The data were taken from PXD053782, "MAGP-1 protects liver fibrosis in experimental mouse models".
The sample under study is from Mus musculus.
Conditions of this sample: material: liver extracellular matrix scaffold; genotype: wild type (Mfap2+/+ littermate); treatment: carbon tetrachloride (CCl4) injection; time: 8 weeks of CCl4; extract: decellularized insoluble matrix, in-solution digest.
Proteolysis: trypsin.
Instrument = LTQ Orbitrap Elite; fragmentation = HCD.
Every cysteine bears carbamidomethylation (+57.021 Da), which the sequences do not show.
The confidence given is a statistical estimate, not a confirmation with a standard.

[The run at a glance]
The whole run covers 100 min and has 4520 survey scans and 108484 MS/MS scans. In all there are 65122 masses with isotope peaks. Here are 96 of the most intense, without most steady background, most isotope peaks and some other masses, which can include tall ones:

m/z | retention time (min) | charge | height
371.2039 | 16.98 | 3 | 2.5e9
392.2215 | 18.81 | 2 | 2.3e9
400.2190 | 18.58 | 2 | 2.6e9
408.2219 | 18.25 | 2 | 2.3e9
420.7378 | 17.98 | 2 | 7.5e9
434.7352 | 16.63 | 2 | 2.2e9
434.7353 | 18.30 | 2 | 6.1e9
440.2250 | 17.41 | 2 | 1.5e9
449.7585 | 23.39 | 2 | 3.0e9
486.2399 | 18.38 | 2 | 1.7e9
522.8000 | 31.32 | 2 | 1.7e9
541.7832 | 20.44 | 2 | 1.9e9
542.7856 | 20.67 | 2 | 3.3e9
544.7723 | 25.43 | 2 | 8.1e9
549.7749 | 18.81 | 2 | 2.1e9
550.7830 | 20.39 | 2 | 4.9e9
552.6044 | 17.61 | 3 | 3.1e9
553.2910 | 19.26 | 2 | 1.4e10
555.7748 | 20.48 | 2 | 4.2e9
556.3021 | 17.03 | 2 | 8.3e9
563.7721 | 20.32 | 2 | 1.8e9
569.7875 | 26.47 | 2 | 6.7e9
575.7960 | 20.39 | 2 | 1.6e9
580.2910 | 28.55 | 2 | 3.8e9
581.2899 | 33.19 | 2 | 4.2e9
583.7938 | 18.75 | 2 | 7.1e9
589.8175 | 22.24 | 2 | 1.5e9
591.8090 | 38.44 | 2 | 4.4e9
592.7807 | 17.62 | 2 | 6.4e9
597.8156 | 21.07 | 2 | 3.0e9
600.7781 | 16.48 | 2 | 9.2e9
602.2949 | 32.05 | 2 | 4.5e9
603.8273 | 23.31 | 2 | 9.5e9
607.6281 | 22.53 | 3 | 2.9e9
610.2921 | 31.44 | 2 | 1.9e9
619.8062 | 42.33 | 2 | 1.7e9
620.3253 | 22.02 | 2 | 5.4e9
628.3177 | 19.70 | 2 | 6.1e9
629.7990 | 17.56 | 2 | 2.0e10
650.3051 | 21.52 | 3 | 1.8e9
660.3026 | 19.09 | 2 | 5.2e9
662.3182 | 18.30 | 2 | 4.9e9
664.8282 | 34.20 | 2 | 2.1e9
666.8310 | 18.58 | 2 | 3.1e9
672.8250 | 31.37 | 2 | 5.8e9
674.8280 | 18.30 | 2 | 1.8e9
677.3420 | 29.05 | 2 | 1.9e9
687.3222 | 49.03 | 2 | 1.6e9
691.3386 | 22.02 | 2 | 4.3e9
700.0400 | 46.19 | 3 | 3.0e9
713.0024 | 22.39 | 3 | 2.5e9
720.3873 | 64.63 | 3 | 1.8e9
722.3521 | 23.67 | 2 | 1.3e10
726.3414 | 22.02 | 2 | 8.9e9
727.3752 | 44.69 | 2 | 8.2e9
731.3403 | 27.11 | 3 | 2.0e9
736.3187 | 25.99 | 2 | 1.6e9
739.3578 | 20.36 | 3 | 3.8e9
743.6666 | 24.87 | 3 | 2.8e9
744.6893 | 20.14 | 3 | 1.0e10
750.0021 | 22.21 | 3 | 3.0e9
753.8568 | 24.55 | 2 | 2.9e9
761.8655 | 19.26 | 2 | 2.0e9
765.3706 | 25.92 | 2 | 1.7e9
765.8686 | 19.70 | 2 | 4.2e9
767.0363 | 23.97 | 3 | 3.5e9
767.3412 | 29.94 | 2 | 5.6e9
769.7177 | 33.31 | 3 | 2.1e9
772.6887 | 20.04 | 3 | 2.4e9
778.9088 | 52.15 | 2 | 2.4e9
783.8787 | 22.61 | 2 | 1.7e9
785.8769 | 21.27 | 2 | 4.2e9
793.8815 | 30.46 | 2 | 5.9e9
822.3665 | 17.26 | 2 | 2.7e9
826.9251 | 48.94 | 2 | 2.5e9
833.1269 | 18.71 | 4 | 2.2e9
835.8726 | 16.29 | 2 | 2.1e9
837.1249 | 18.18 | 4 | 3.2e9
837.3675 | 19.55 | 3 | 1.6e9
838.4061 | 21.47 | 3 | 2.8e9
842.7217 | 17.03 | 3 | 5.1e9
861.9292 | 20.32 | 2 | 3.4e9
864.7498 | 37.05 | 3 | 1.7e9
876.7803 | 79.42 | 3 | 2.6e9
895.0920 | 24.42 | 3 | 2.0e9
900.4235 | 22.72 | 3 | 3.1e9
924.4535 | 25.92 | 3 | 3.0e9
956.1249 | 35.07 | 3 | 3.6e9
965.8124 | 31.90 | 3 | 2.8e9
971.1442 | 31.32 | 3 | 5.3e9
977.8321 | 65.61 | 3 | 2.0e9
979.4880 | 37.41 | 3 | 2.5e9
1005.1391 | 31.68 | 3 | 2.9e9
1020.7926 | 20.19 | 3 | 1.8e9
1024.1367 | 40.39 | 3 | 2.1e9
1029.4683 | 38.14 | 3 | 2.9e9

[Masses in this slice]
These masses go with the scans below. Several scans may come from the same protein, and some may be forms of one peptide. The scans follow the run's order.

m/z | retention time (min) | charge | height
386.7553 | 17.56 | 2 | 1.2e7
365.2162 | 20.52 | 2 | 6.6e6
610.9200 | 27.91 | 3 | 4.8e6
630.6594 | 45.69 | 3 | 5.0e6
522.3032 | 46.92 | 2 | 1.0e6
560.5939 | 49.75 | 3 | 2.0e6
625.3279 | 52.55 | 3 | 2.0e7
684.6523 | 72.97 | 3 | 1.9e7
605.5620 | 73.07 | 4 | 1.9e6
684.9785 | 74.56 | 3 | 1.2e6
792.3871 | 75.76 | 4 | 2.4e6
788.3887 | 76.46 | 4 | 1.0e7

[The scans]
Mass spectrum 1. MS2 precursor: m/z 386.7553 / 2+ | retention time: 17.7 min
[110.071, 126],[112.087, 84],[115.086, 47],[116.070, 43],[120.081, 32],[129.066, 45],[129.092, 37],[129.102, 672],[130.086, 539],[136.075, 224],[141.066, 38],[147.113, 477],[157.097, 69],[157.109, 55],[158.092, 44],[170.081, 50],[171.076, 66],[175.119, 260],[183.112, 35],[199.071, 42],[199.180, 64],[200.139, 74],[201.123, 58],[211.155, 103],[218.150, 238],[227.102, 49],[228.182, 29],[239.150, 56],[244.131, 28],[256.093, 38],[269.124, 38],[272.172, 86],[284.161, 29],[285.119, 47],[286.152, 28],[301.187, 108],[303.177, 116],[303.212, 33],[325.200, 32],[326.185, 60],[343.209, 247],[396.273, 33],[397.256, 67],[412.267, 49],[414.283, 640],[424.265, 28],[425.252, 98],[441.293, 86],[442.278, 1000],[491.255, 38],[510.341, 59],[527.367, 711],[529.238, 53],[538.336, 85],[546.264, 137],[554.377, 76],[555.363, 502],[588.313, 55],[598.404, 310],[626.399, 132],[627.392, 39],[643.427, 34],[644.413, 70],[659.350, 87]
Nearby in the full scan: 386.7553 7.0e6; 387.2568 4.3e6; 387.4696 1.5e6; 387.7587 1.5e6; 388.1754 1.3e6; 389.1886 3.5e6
Peptide: RVSVIAK 95%
Protein: Triokinase/FMN cyclase (Tkfc, Q8VC30)
What each peak is: 442.278 (b4), 527.367 (a5), 129.102 (y1-H2O), 414.283 (a4), 130.086 (y1-NH3), 555.363 (b5), 147.113 (y1), 598.404 (a6), 343.209 (b3), 218.150 (y2), 626.399 (b6), 425.252 (b4-NH3), 538.336 (b5-NH3), 112.087 (immonium R-NH3), 200.139 (y2-H2O), 326.185 (b3-NH3), 201.123 (y2-NH3), 239.150 (b2-NH3), 325.200 (b3-H2O), 228.182 (a2), 424.265 (b4-H2O)

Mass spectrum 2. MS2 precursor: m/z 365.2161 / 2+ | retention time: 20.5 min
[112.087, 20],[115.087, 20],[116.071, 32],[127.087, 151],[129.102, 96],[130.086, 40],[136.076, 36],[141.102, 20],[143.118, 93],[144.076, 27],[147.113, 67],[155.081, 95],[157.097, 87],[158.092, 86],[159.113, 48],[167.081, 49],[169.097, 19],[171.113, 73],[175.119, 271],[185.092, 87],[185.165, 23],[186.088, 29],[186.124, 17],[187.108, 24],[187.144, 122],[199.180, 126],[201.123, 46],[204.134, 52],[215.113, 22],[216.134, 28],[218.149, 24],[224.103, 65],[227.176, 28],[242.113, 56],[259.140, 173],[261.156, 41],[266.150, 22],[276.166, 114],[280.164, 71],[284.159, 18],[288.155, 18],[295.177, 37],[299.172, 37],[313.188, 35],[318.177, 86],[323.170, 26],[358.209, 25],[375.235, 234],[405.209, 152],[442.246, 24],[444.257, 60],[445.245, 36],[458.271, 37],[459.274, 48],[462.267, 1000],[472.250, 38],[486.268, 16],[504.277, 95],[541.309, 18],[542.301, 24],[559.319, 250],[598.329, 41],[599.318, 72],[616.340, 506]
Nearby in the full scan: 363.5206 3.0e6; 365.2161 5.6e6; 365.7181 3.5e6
Peptide: LGPSVTR 98%
Protein: Lysyl oxidase homolog 2 (Loxl2, P58022)
What each peak is: 462.267 (y4), 616.340 (y6), 175.119 (y1), 559.319 (y5), 375.235 (y3), 259.140 (y2-NH3), 127.087 (int. GP-CO), 276.166 (y2), 155.081 (int. GP), 143.118 (a2), 157.097 (int. PS-CO), 185.092 (int. PS), 158.092 (y1-NH3), 171.113 (b2), 599.318 (y6-NH3), 280.164 (y5^2+), 224.103 (int. GPS-H2O), 444.257 (y4-H2O), 242.113 (int. GPS), 167.081 (int. PS-H2O), 159.113 (int. SV-CO), 201.123 (int. VT), 598.329 (y6-H2O), 445.245 (y4-NH3), 358.209 (y3-NH3), 187.108 (int. SV), 266.150 (int. PSV-H2O), 112.087 (immonium R-NH3), 169.097 (int. SV-H2O), 288.155 (int. SVT), 284.159 (int. PSV), 541.309 (y5-H2O)

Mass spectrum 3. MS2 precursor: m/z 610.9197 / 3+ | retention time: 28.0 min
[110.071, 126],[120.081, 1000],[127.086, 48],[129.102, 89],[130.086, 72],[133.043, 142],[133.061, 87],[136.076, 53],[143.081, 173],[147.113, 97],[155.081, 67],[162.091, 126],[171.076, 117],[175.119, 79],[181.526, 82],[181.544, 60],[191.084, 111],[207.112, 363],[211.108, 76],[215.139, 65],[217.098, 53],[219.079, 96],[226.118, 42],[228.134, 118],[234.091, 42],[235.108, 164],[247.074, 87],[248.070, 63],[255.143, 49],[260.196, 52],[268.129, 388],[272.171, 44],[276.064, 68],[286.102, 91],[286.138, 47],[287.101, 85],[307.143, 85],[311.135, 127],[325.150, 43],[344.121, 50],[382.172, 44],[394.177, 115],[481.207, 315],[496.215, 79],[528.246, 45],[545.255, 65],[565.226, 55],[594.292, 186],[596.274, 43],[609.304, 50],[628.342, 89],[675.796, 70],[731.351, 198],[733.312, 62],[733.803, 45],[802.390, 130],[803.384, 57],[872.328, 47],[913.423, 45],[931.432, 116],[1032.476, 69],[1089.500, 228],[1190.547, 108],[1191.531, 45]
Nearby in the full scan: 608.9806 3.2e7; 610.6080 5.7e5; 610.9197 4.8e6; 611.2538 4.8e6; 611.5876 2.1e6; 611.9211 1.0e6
Peptide: FSMN[Deamidated]CTGTEAHISSCK 90%
Protein: Lysyl oxidase homolog 2 (Loxl2, P58022)
What each peak is: 120.081 (immonium F), 207.112 (a2), 481.207 (y4), 1089.500 (y10), 731.351 (y6), 594.292 (y5), 235.108 (b2), 133.043 (immonium C(cam)), 802.390 (y7), 110.071 (immonium H), 931.432 (y8), 394.177 (y3), 191.084 (int. SM-CO), 1190.547 (y11), 147.113 (y1), 219.079 (int. SM), 129.102 (y1-H2O), 247.074 (int. MN[Deamidated]), 307.143 (y2), 130.086 (y1-NH3), 675.796 (y12^2+), 1032.476 (y9), 276.064 (int. N[Deamidated]C), 545.255 (y10^2+), 248.070 (int. SC), 733.312 (y13^2+), 217.098 (b2-H2O), 913.423 (y8-H2O)

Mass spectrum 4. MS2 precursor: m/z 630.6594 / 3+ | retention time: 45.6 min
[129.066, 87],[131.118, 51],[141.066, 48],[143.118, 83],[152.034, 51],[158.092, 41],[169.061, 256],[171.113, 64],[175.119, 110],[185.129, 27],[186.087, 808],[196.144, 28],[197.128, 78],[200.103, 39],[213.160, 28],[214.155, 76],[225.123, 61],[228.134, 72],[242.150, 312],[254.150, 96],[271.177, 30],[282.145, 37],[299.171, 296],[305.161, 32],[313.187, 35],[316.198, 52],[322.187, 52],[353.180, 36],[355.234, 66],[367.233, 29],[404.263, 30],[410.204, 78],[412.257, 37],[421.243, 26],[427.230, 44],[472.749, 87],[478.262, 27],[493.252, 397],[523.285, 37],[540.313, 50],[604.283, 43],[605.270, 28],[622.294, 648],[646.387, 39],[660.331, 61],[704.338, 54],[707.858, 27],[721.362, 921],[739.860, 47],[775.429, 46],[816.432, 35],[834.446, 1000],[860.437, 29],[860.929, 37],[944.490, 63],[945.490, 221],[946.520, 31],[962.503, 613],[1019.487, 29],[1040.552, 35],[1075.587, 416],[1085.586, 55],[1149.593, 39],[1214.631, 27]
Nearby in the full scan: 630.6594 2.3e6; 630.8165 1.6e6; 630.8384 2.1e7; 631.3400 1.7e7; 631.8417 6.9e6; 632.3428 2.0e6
Peptide: VAGALAEEGM[Oxidation]GLEEITKR 90%
Protein: Triokinase/FMN cyclase (Tkfc, Q8VC30)
What each peak is: 299.171 (b4), 945.490 (precursor^2+), 175.119 (y1), 143.118 (a2), 228.134 (b3), 171.113 (b2), 704.338 (y12^2+), 739.860 (y13^2+), 775.429 (y6), 158.092 (y1-NH3), 646.387 (y5), 1149.593 (y10), 412.257 (b5), 404.263 (y3), 271.177 (a4), 860.437 (y16^2+), 707.858 (y13-CH4SO^2+), 1214.631 (y11-CH4SO)
Likely co-fragmented peptide: GQLQLVEGNFR (2+), giving 186.087 (b2), 322.187 (y2), 427.230 (b4), 493.252 (y4), 540.313 (b5), 622.294 (y5), 721.362 (y6), 834.446 (y7), 962.503 (y8), 1075.587 (y9)

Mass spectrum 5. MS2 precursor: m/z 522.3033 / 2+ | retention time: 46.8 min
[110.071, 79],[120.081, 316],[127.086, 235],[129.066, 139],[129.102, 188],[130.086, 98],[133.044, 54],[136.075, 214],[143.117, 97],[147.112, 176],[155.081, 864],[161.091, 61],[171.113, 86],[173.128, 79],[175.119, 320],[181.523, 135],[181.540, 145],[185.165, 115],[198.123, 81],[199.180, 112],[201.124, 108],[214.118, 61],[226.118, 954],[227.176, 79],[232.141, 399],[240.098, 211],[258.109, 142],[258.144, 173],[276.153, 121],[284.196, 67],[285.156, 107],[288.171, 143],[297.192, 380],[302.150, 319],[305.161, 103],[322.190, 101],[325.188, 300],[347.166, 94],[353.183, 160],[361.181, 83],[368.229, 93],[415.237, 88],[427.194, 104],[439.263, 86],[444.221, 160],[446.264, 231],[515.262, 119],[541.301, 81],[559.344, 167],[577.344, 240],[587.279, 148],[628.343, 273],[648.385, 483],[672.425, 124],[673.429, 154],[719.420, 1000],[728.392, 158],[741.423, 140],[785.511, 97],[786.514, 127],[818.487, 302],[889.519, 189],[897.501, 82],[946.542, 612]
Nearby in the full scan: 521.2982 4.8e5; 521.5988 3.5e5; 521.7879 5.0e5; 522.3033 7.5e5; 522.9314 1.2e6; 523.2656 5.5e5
Peptide: PGAVAAAAIFR 99%
Protein: Triokinase/FMN cyclase (Tkfc, Q8VC30)
What each peak is: 719.420 (y7), 226.118 (b3), 155.081 (b2), 946.542 (y10), 648.385 (y6), 297.192 (a4), 175.119 (y1), 120.081 (immonium F), 818.487 (y8), 325.188 (b4), 577.344 (y5), 127.086 (a2), 889.519 (y9), 129.066 (int. GA), 285.156 (int. AAAA), 305.161 (y2-NH3), 322.190 (y2), 143.117 (int. AV-CO), 171.113 (int. AV), 198.123 (a3), 214.118 (int. AAA)

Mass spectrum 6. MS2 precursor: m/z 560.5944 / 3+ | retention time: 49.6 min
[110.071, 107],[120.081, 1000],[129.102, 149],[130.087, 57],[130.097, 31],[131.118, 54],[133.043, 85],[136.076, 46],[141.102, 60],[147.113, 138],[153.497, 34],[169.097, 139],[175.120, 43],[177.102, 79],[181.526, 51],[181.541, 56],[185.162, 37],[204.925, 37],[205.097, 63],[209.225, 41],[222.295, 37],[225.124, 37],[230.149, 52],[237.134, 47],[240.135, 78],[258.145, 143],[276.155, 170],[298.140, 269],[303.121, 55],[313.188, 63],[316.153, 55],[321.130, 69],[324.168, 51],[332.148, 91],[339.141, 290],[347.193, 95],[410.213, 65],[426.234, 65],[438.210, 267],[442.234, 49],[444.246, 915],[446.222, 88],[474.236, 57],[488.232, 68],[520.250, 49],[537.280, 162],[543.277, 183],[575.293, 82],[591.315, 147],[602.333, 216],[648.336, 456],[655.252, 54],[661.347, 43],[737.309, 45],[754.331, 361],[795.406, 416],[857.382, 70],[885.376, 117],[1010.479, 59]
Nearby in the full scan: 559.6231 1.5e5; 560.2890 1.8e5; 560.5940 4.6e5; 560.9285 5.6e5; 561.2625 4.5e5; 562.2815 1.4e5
Peptide: NSHVVCGMFGFPAEK 99%
Protein: Lysyl oxidase homolog 2 (Loxl2, P58022)
What each peak is: 120.081 (immonium F), 444.246 (y4), 648.336 (y6), 795.406 (y7), 754.331 (b7), 339.141 (b3), 298.140 (int. PAE), 438.210 (b4), 276.155 (y2), 537.280 (b5), 129.102 (y1-H2O), 591.315 (y5), 258.145 (y2-H2O), 169.097 (int. PA), 147.113 (y1), 885.376 (b8), 110.071 (immonium H), 347.193 (y3), 133.043 (immonium C(cam)), 177.102 (int. FG-CO), 857.382 (a8), 321.130 (b3-H2O), 410.213 (a4), 426.234 (y4-H2O), 205.097 (int. FG), 141.102 (int. PA-CO), 130.087 (y1-NH3), 324.168 (int. SHV), 520.250 (b5-NH3), 237.134 (int. HV), 737.309 (b7-NH3)

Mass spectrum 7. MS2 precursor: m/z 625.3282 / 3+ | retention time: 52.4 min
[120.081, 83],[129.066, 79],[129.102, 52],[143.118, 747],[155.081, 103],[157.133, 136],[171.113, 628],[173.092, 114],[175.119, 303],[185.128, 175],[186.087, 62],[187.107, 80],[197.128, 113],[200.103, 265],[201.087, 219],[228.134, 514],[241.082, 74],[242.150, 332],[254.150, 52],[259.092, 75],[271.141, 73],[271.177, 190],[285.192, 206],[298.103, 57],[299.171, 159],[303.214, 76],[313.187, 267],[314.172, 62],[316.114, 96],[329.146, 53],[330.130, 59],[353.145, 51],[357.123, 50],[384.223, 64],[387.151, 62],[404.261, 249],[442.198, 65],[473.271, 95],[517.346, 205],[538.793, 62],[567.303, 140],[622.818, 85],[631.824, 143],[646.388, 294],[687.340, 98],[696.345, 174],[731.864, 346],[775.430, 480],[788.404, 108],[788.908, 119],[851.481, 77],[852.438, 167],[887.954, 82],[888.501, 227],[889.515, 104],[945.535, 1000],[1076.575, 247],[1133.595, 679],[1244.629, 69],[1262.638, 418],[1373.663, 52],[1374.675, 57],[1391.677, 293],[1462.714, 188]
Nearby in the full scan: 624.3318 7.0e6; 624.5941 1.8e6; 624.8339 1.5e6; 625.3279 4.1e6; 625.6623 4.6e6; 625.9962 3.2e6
Compared with scan 4, this peptide measures about 15.99 Da lighter. Shared peaks include scan 4's b2, b3, b4, y1, y3, y5 and y6. Moved by the same mass, divided by the ion's charge: scan 4's y10 to 1133.595, y12^2+ to 696.345, y13^2+ to 731.864, y16^2+ to 852.438.
Peptide: VAGALAEEGMGLEEITKR 99%
Protein: Triokinase/FMN cyclase (Tkfc, Q8VC30)
What each peak is: 945.535 (y8), 143.118 (a2), 1133.595 (y10), 171.113 (b2), 228.134 (b3), 775.430 (y6), 1262.638 (y11), 731.864 (y13^2+), 242.150 (int. GAL), 175.119 (y1), 646.388 (y5), 1391.677 (y12), 313.187 (int. AGAL), 200.103 (int. AGA), 404.261 (y3), 1076.575 (y9), 201.087 (int. AE), 517.346 (y4), 271.177 (a4), 1462.714 (y13), 185.128 (int. AL), 696.345 (y12^2+), 852.438 (y16^2+), 299.171 (b4), 631.824 (y11^2+), 567.303 (y10^2+), 157.133 (int. AL-CO), 788.908 (y14^2+ 13C), 173.092 (int. AE-CO), 788.404 (y14^2+), 687.340 (y12-H2O^2+), 316.114 (int. EEG), 473.271 (y8^2+), 622.818 (y11-H2O^2+), 887.954 (y17^2+), 129.066 (int. AG), 303.214 (y2), 259.092 (int. EE), 241.082 (int. EE-H2O), 1244.629 (y11-H2O), 314.172 (int. LAE), 387.151 (int. AEEG), 538.793 (y9^2+), 330.130 (int. AEE), 298.103 (int. EEG-H2O), 1374.675 (y12-H2O 13C), 1373.663 (y12-H2O)

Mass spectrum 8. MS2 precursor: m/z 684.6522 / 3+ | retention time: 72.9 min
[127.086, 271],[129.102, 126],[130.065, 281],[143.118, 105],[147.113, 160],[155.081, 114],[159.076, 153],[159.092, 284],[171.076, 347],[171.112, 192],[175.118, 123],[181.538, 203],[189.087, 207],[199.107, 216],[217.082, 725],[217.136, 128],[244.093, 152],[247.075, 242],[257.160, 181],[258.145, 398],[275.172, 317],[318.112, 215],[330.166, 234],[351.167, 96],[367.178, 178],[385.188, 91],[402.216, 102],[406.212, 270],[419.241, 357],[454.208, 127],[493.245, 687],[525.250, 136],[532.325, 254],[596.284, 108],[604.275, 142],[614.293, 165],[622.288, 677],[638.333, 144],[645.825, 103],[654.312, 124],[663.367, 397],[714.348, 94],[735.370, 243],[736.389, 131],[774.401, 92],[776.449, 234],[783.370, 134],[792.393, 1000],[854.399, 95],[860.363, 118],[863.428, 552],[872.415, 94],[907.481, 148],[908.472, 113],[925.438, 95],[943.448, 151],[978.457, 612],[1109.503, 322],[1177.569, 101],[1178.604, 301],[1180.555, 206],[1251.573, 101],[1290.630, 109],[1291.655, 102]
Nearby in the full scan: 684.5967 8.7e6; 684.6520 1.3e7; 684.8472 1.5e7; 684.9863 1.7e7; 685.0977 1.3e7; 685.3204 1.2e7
Peptide: TDLPTWSAAMDAGLESMQK 99%
Protein: Triokinase/FMN cyclase (Tkfc, Q8VC30)
What each peak is: 792.393 (y7), 217.082 (b2), 493.245 (y4), 622.288 (y5), 978.457 (y9), 863.428 (y8), 258.145 (y2-NH3), 1109.503 (y10), 275.172 (y2), 159.092 (immonium W), 406.212 (y3), 735.370 (y6), 247.075 (int. MD), 330.166 (b3), 199.107 (int. PT), 318.112 (int. AMD), 189.087 (a2), 171.112 (int. GL), 257.160 (y2-H2O), 367.178 (int. PTW-H2O), 614.293 (int. PTWSAA), 147.113 (y1), 159.076 (int. SA), 244.093 (int. DAG), 943.448 (b9), 604.275 (y5-H2O), 783.370 (b7-H2O), 129.102 (y1-H2O), 143.118 (int. GL-CO), 1251.573 (y12), 854.399 (b8-H2O), 925.438 (b9-H2O), 872.415 (b8), 714.348 (b6), 385.188 (int. PTW)

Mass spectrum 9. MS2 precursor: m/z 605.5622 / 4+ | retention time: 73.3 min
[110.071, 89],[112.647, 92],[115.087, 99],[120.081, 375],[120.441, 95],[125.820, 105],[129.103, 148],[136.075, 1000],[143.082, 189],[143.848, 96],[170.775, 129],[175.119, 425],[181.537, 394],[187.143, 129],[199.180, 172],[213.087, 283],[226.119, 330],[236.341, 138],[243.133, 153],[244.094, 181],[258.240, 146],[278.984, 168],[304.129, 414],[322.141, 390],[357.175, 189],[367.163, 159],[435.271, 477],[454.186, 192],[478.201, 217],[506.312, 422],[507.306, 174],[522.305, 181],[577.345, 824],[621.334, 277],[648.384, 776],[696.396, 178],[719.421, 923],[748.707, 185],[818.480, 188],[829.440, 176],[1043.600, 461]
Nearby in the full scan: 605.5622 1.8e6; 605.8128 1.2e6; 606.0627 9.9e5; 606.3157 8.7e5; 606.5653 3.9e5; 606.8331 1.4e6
Against scan 5, the neutral mass is about 1375.63 Da heavier. Recurring here: that scan's y1, y5, y6, y7 and y8.
Peptide: ASYISSAQLDQPDPGAVAAAAIFR 90%
Protein: Triokinase/FMN cyclase (Tkfc, Q8VC30)
What each peak is: 136.075 (immonium Y), 719.421 (y7), 577.345 (y5), 648.384 (y6), 435.271 (y3), 1043.600 (y11), 175.119 (y1), 506.312 (y4), 304.129 (b3-H2O), 322.141 (b3), 120.081 (immonium F), 226.119 (int. QP), 213.087 (int. PD), 143.082 (int. AA), 357.175 (int. QLD), 818.480 (y8), 244.094 (int. DQ), 522.305 (y11^2+), 367.163 (int. PDPG), 115.087 (int. AA-CO)

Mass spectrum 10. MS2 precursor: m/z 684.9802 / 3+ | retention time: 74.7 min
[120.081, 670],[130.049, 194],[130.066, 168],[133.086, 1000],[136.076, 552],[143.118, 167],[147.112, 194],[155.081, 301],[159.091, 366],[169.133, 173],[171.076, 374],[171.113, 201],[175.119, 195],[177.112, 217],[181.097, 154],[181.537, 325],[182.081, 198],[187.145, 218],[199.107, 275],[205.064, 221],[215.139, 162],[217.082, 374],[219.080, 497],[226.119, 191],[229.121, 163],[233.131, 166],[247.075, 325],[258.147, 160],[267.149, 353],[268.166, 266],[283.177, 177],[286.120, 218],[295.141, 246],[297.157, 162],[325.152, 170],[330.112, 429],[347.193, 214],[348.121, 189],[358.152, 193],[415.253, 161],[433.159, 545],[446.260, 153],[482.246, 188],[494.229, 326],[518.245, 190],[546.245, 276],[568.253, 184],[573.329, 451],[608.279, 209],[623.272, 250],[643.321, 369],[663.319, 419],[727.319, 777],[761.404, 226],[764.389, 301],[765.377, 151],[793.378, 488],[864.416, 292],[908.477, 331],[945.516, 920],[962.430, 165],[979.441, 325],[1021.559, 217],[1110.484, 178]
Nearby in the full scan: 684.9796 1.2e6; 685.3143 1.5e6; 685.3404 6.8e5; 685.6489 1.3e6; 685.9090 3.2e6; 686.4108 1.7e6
Against scan 8, this peptide measures about 0.98 Da heavier. The peaks in common include scan 8's b2 and y1. Shifted by that mass: scan 8's y4 to 494.229, y5 to 623.272, y7 to 793.378, y8 to 864.416, y9 to 979.441.
Peptide: TDLPTWSAAMDAGLESMQ[Deamidated]K 85%
Protein: Triokinase/FMN cyclase (Tkfc, Q8VC30)
What each peak is: 793.378 (y7), 217.082 (b2), 159.091 (immonium W), 494.229 (y4), 979.441 (y9), 864.416 (y8), 623.272 (y5), 147.112 (y1), 1110.484 (y10), 258.147 (y2-H2O)

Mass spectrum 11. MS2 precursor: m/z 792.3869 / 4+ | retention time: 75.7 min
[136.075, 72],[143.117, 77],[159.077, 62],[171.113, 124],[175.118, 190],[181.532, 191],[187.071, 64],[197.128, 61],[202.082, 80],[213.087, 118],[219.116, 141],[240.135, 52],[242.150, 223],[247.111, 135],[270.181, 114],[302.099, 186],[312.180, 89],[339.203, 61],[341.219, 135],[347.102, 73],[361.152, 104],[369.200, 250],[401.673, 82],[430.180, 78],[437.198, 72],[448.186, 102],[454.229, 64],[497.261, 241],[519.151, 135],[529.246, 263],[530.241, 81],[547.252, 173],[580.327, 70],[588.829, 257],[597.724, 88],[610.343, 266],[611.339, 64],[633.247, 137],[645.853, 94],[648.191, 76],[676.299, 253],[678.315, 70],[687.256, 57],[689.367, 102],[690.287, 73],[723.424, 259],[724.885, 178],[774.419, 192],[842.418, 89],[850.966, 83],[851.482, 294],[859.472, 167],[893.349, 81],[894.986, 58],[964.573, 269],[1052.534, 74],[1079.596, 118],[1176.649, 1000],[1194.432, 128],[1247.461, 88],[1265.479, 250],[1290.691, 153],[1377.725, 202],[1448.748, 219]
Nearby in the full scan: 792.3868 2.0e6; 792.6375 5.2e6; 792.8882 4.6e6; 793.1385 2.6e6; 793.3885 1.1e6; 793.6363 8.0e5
Peptide: M[Oxidation]VNSVEGCADDALAGLVASNPDLQLLQGHR 99%
Protein: Triokinase/FMN cyclase (Tkfc, Q8VC30)
What each peak is: 1176.649 (y10), 851.482 (y7), 964.573 (y8), 610.343 (y5), 529.246 (b5-H2O), 723.424 (y6), 588.829 (y10^2+), 676.299 (b6), 369.200 (y3), 1265.479 (b12), 497.261 (y4), 242.150 (int. LQ), 1448.748 (y13), 1377.725 (y12), 774.419 (y14^2+), 175.118 (y1), 302.099 (int. ADD), 724.885 (y13^2+), 547.252 (b5), 859.472 (y16^2+), 1290.691 (y11), 219.116 (a2), 341.219 (int. AGLV), 247.111 (b2), 1194.432 (b11), 171.113 (int. GL), 1079.596 (y9), 213.087 (int. PD), 270.181 (int. GLV), 361.152 (b3), 448.186 (b4), 689.367 (y12^2+), 645.853 (y11^2+), 312.180 (y2), 1247.461 (b12-H2O), 850.966 (y16-NH3^2+), 893.349 (b8), 202.082 (int. NS), 430.180 (b4-H2O), 143.117 (int. GL-CO), 347.102 (int. EGC), 187.071 (int. EG), 454.229 (int. PDLQ), 159.077 (int. AS), 894.986 (y17^2+)

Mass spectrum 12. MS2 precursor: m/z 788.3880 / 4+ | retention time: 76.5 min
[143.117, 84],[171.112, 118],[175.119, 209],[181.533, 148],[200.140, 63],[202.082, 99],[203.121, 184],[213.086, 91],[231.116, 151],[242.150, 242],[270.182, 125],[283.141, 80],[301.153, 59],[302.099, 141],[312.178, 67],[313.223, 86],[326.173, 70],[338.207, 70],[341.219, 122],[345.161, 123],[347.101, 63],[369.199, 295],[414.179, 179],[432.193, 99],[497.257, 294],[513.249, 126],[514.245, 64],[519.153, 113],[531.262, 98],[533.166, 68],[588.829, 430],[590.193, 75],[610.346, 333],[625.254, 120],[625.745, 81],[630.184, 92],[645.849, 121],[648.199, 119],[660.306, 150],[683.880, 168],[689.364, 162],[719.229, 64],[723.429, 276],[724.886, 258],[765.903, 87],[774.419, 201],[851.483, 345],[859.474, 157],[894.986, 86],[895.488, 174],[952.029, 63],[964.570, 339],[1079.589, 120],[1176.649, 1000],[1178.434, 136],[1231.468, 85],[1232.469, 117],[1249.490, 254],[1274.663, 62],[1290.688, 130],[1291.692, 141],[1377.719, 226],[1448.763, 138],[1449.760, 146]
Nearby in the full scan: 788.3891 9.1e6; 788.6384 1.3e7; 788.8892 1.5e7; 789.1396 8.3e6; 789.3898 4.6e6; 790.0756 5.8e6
Relative to scan 11, the neutral mass is about 16.00 Da lighter. Recurring here: scan 11's y11^2+, y12, y12^2+, y13, y13^2+, y14^2+, y16^2+ and y17^2+. Shifted by that mass: that scan's b2 to 231.116, b3 to 345.161, b4 to 432.193, b5 to 531.262, b6 to 660.306.
Peptide: MVNSVEGCADDALAGLVASNPDLQLLQGHR 99%
Protein: Triokinase/FMN cyclase (Tkfc, Q8VC30)
What each peak is: 1176.649 (y10), 588.829 (y10^2+), 851.483 (y7), 964.570 (y8), 610.346 (y5), 369.199 (y3), 497.257 (y4), 723.429 (y6), 724.886 (y13^2+), 1249.490 (b12), 242.150 (int. LQ), 1377.719 (y12), 175.119 (y1), 774.419 (y14^2+), 203.121 (a2), 414.179 (b4-H2O), 895.488 (y17^2+ 13C), 689.364 (y12^2+), 859.474 (y16^2+), 231.116 (b2), 660.306 (b6), 1449.760 (y13 13C), 1291.692 (y11 13C), 302.099 (int. ADD), 1448.763 (y13), 1178.434 (b11), 1290.688 (y11), 513.249 (b5-H2O), 270.182 (int. GLV), 345.161 (b3), 341.219 (int. AGLV), 645.849 (y11^2+), 1079.589 (y9), 171.112 (int. GL), 1232.469 (b12-NH3), 432.193 (b4), 202.082 (int. NS), 531.262 (b5), 213.086 (int. PD), 765.903 (y14-NH3^2+), 894.986 (y17^2+), 1231.468 (b12-H2O), 143.117 (int. GL-CO), 283.141 (int. VNS-H2O), 326.173 (int. PDL), 312.178 (y2), 347.101 (int. EGC), 301.153 (int. VNS)

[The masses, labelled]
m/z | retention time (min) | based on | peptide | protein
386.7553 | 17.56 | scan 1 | RVSVIAK | Tkfc
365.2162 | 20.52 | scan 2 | LGPSVTR | Loxl2
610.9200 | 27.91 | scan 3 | FSMN[Deamidated]CTGTEAHISSCK | Loxl2
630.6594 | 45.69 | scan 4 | VAGALAEEGM[Oxidation]GLEEITKR | Tkfc
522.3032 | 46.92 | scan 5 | PGAVAAAAIFR | Tkfc
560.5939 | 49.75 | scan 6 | NSHVVCGMFGFPAEK | Loxl2
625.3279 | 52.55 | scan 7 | VAGALAEEGMGLEEITKR | Tkfc
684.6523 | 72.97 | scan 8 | TDLPTWSAAMDAGLESMQK | Tkfc
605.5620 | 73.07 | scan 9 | ASYISSAQLDQPDPGAVAAAAIFR | Tkfc
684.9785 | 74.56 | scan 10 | TDLPTWSAAMDAGLESMQ[Deamidated]K | Tkfc
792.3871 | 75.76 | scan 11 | M[Oxidation]VNSVEGCADDALAGLVASNPDLQLLQGHR | Tkfc
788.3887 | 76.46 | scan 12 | MVNSVEGCADDALAGLVASNPDLQLLQGHR | Tkfc

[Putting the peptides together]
- Scans 1, 4, 5, 7, 8, 9, 10, 11 and 12: 6 peptides of Triokinase/FMN cyclase (Tkfc, Q8VC30). These scans cover residues 6-35, 163-186, 466-484 and 544-567 of its 578 residues.
- Scans 2, 3 and 6: 3 peptides of Lysyl oxidase homolog 2 (Loxl2, P58022). These scans cover residues 229-243 and 264-286 of its 776 residues.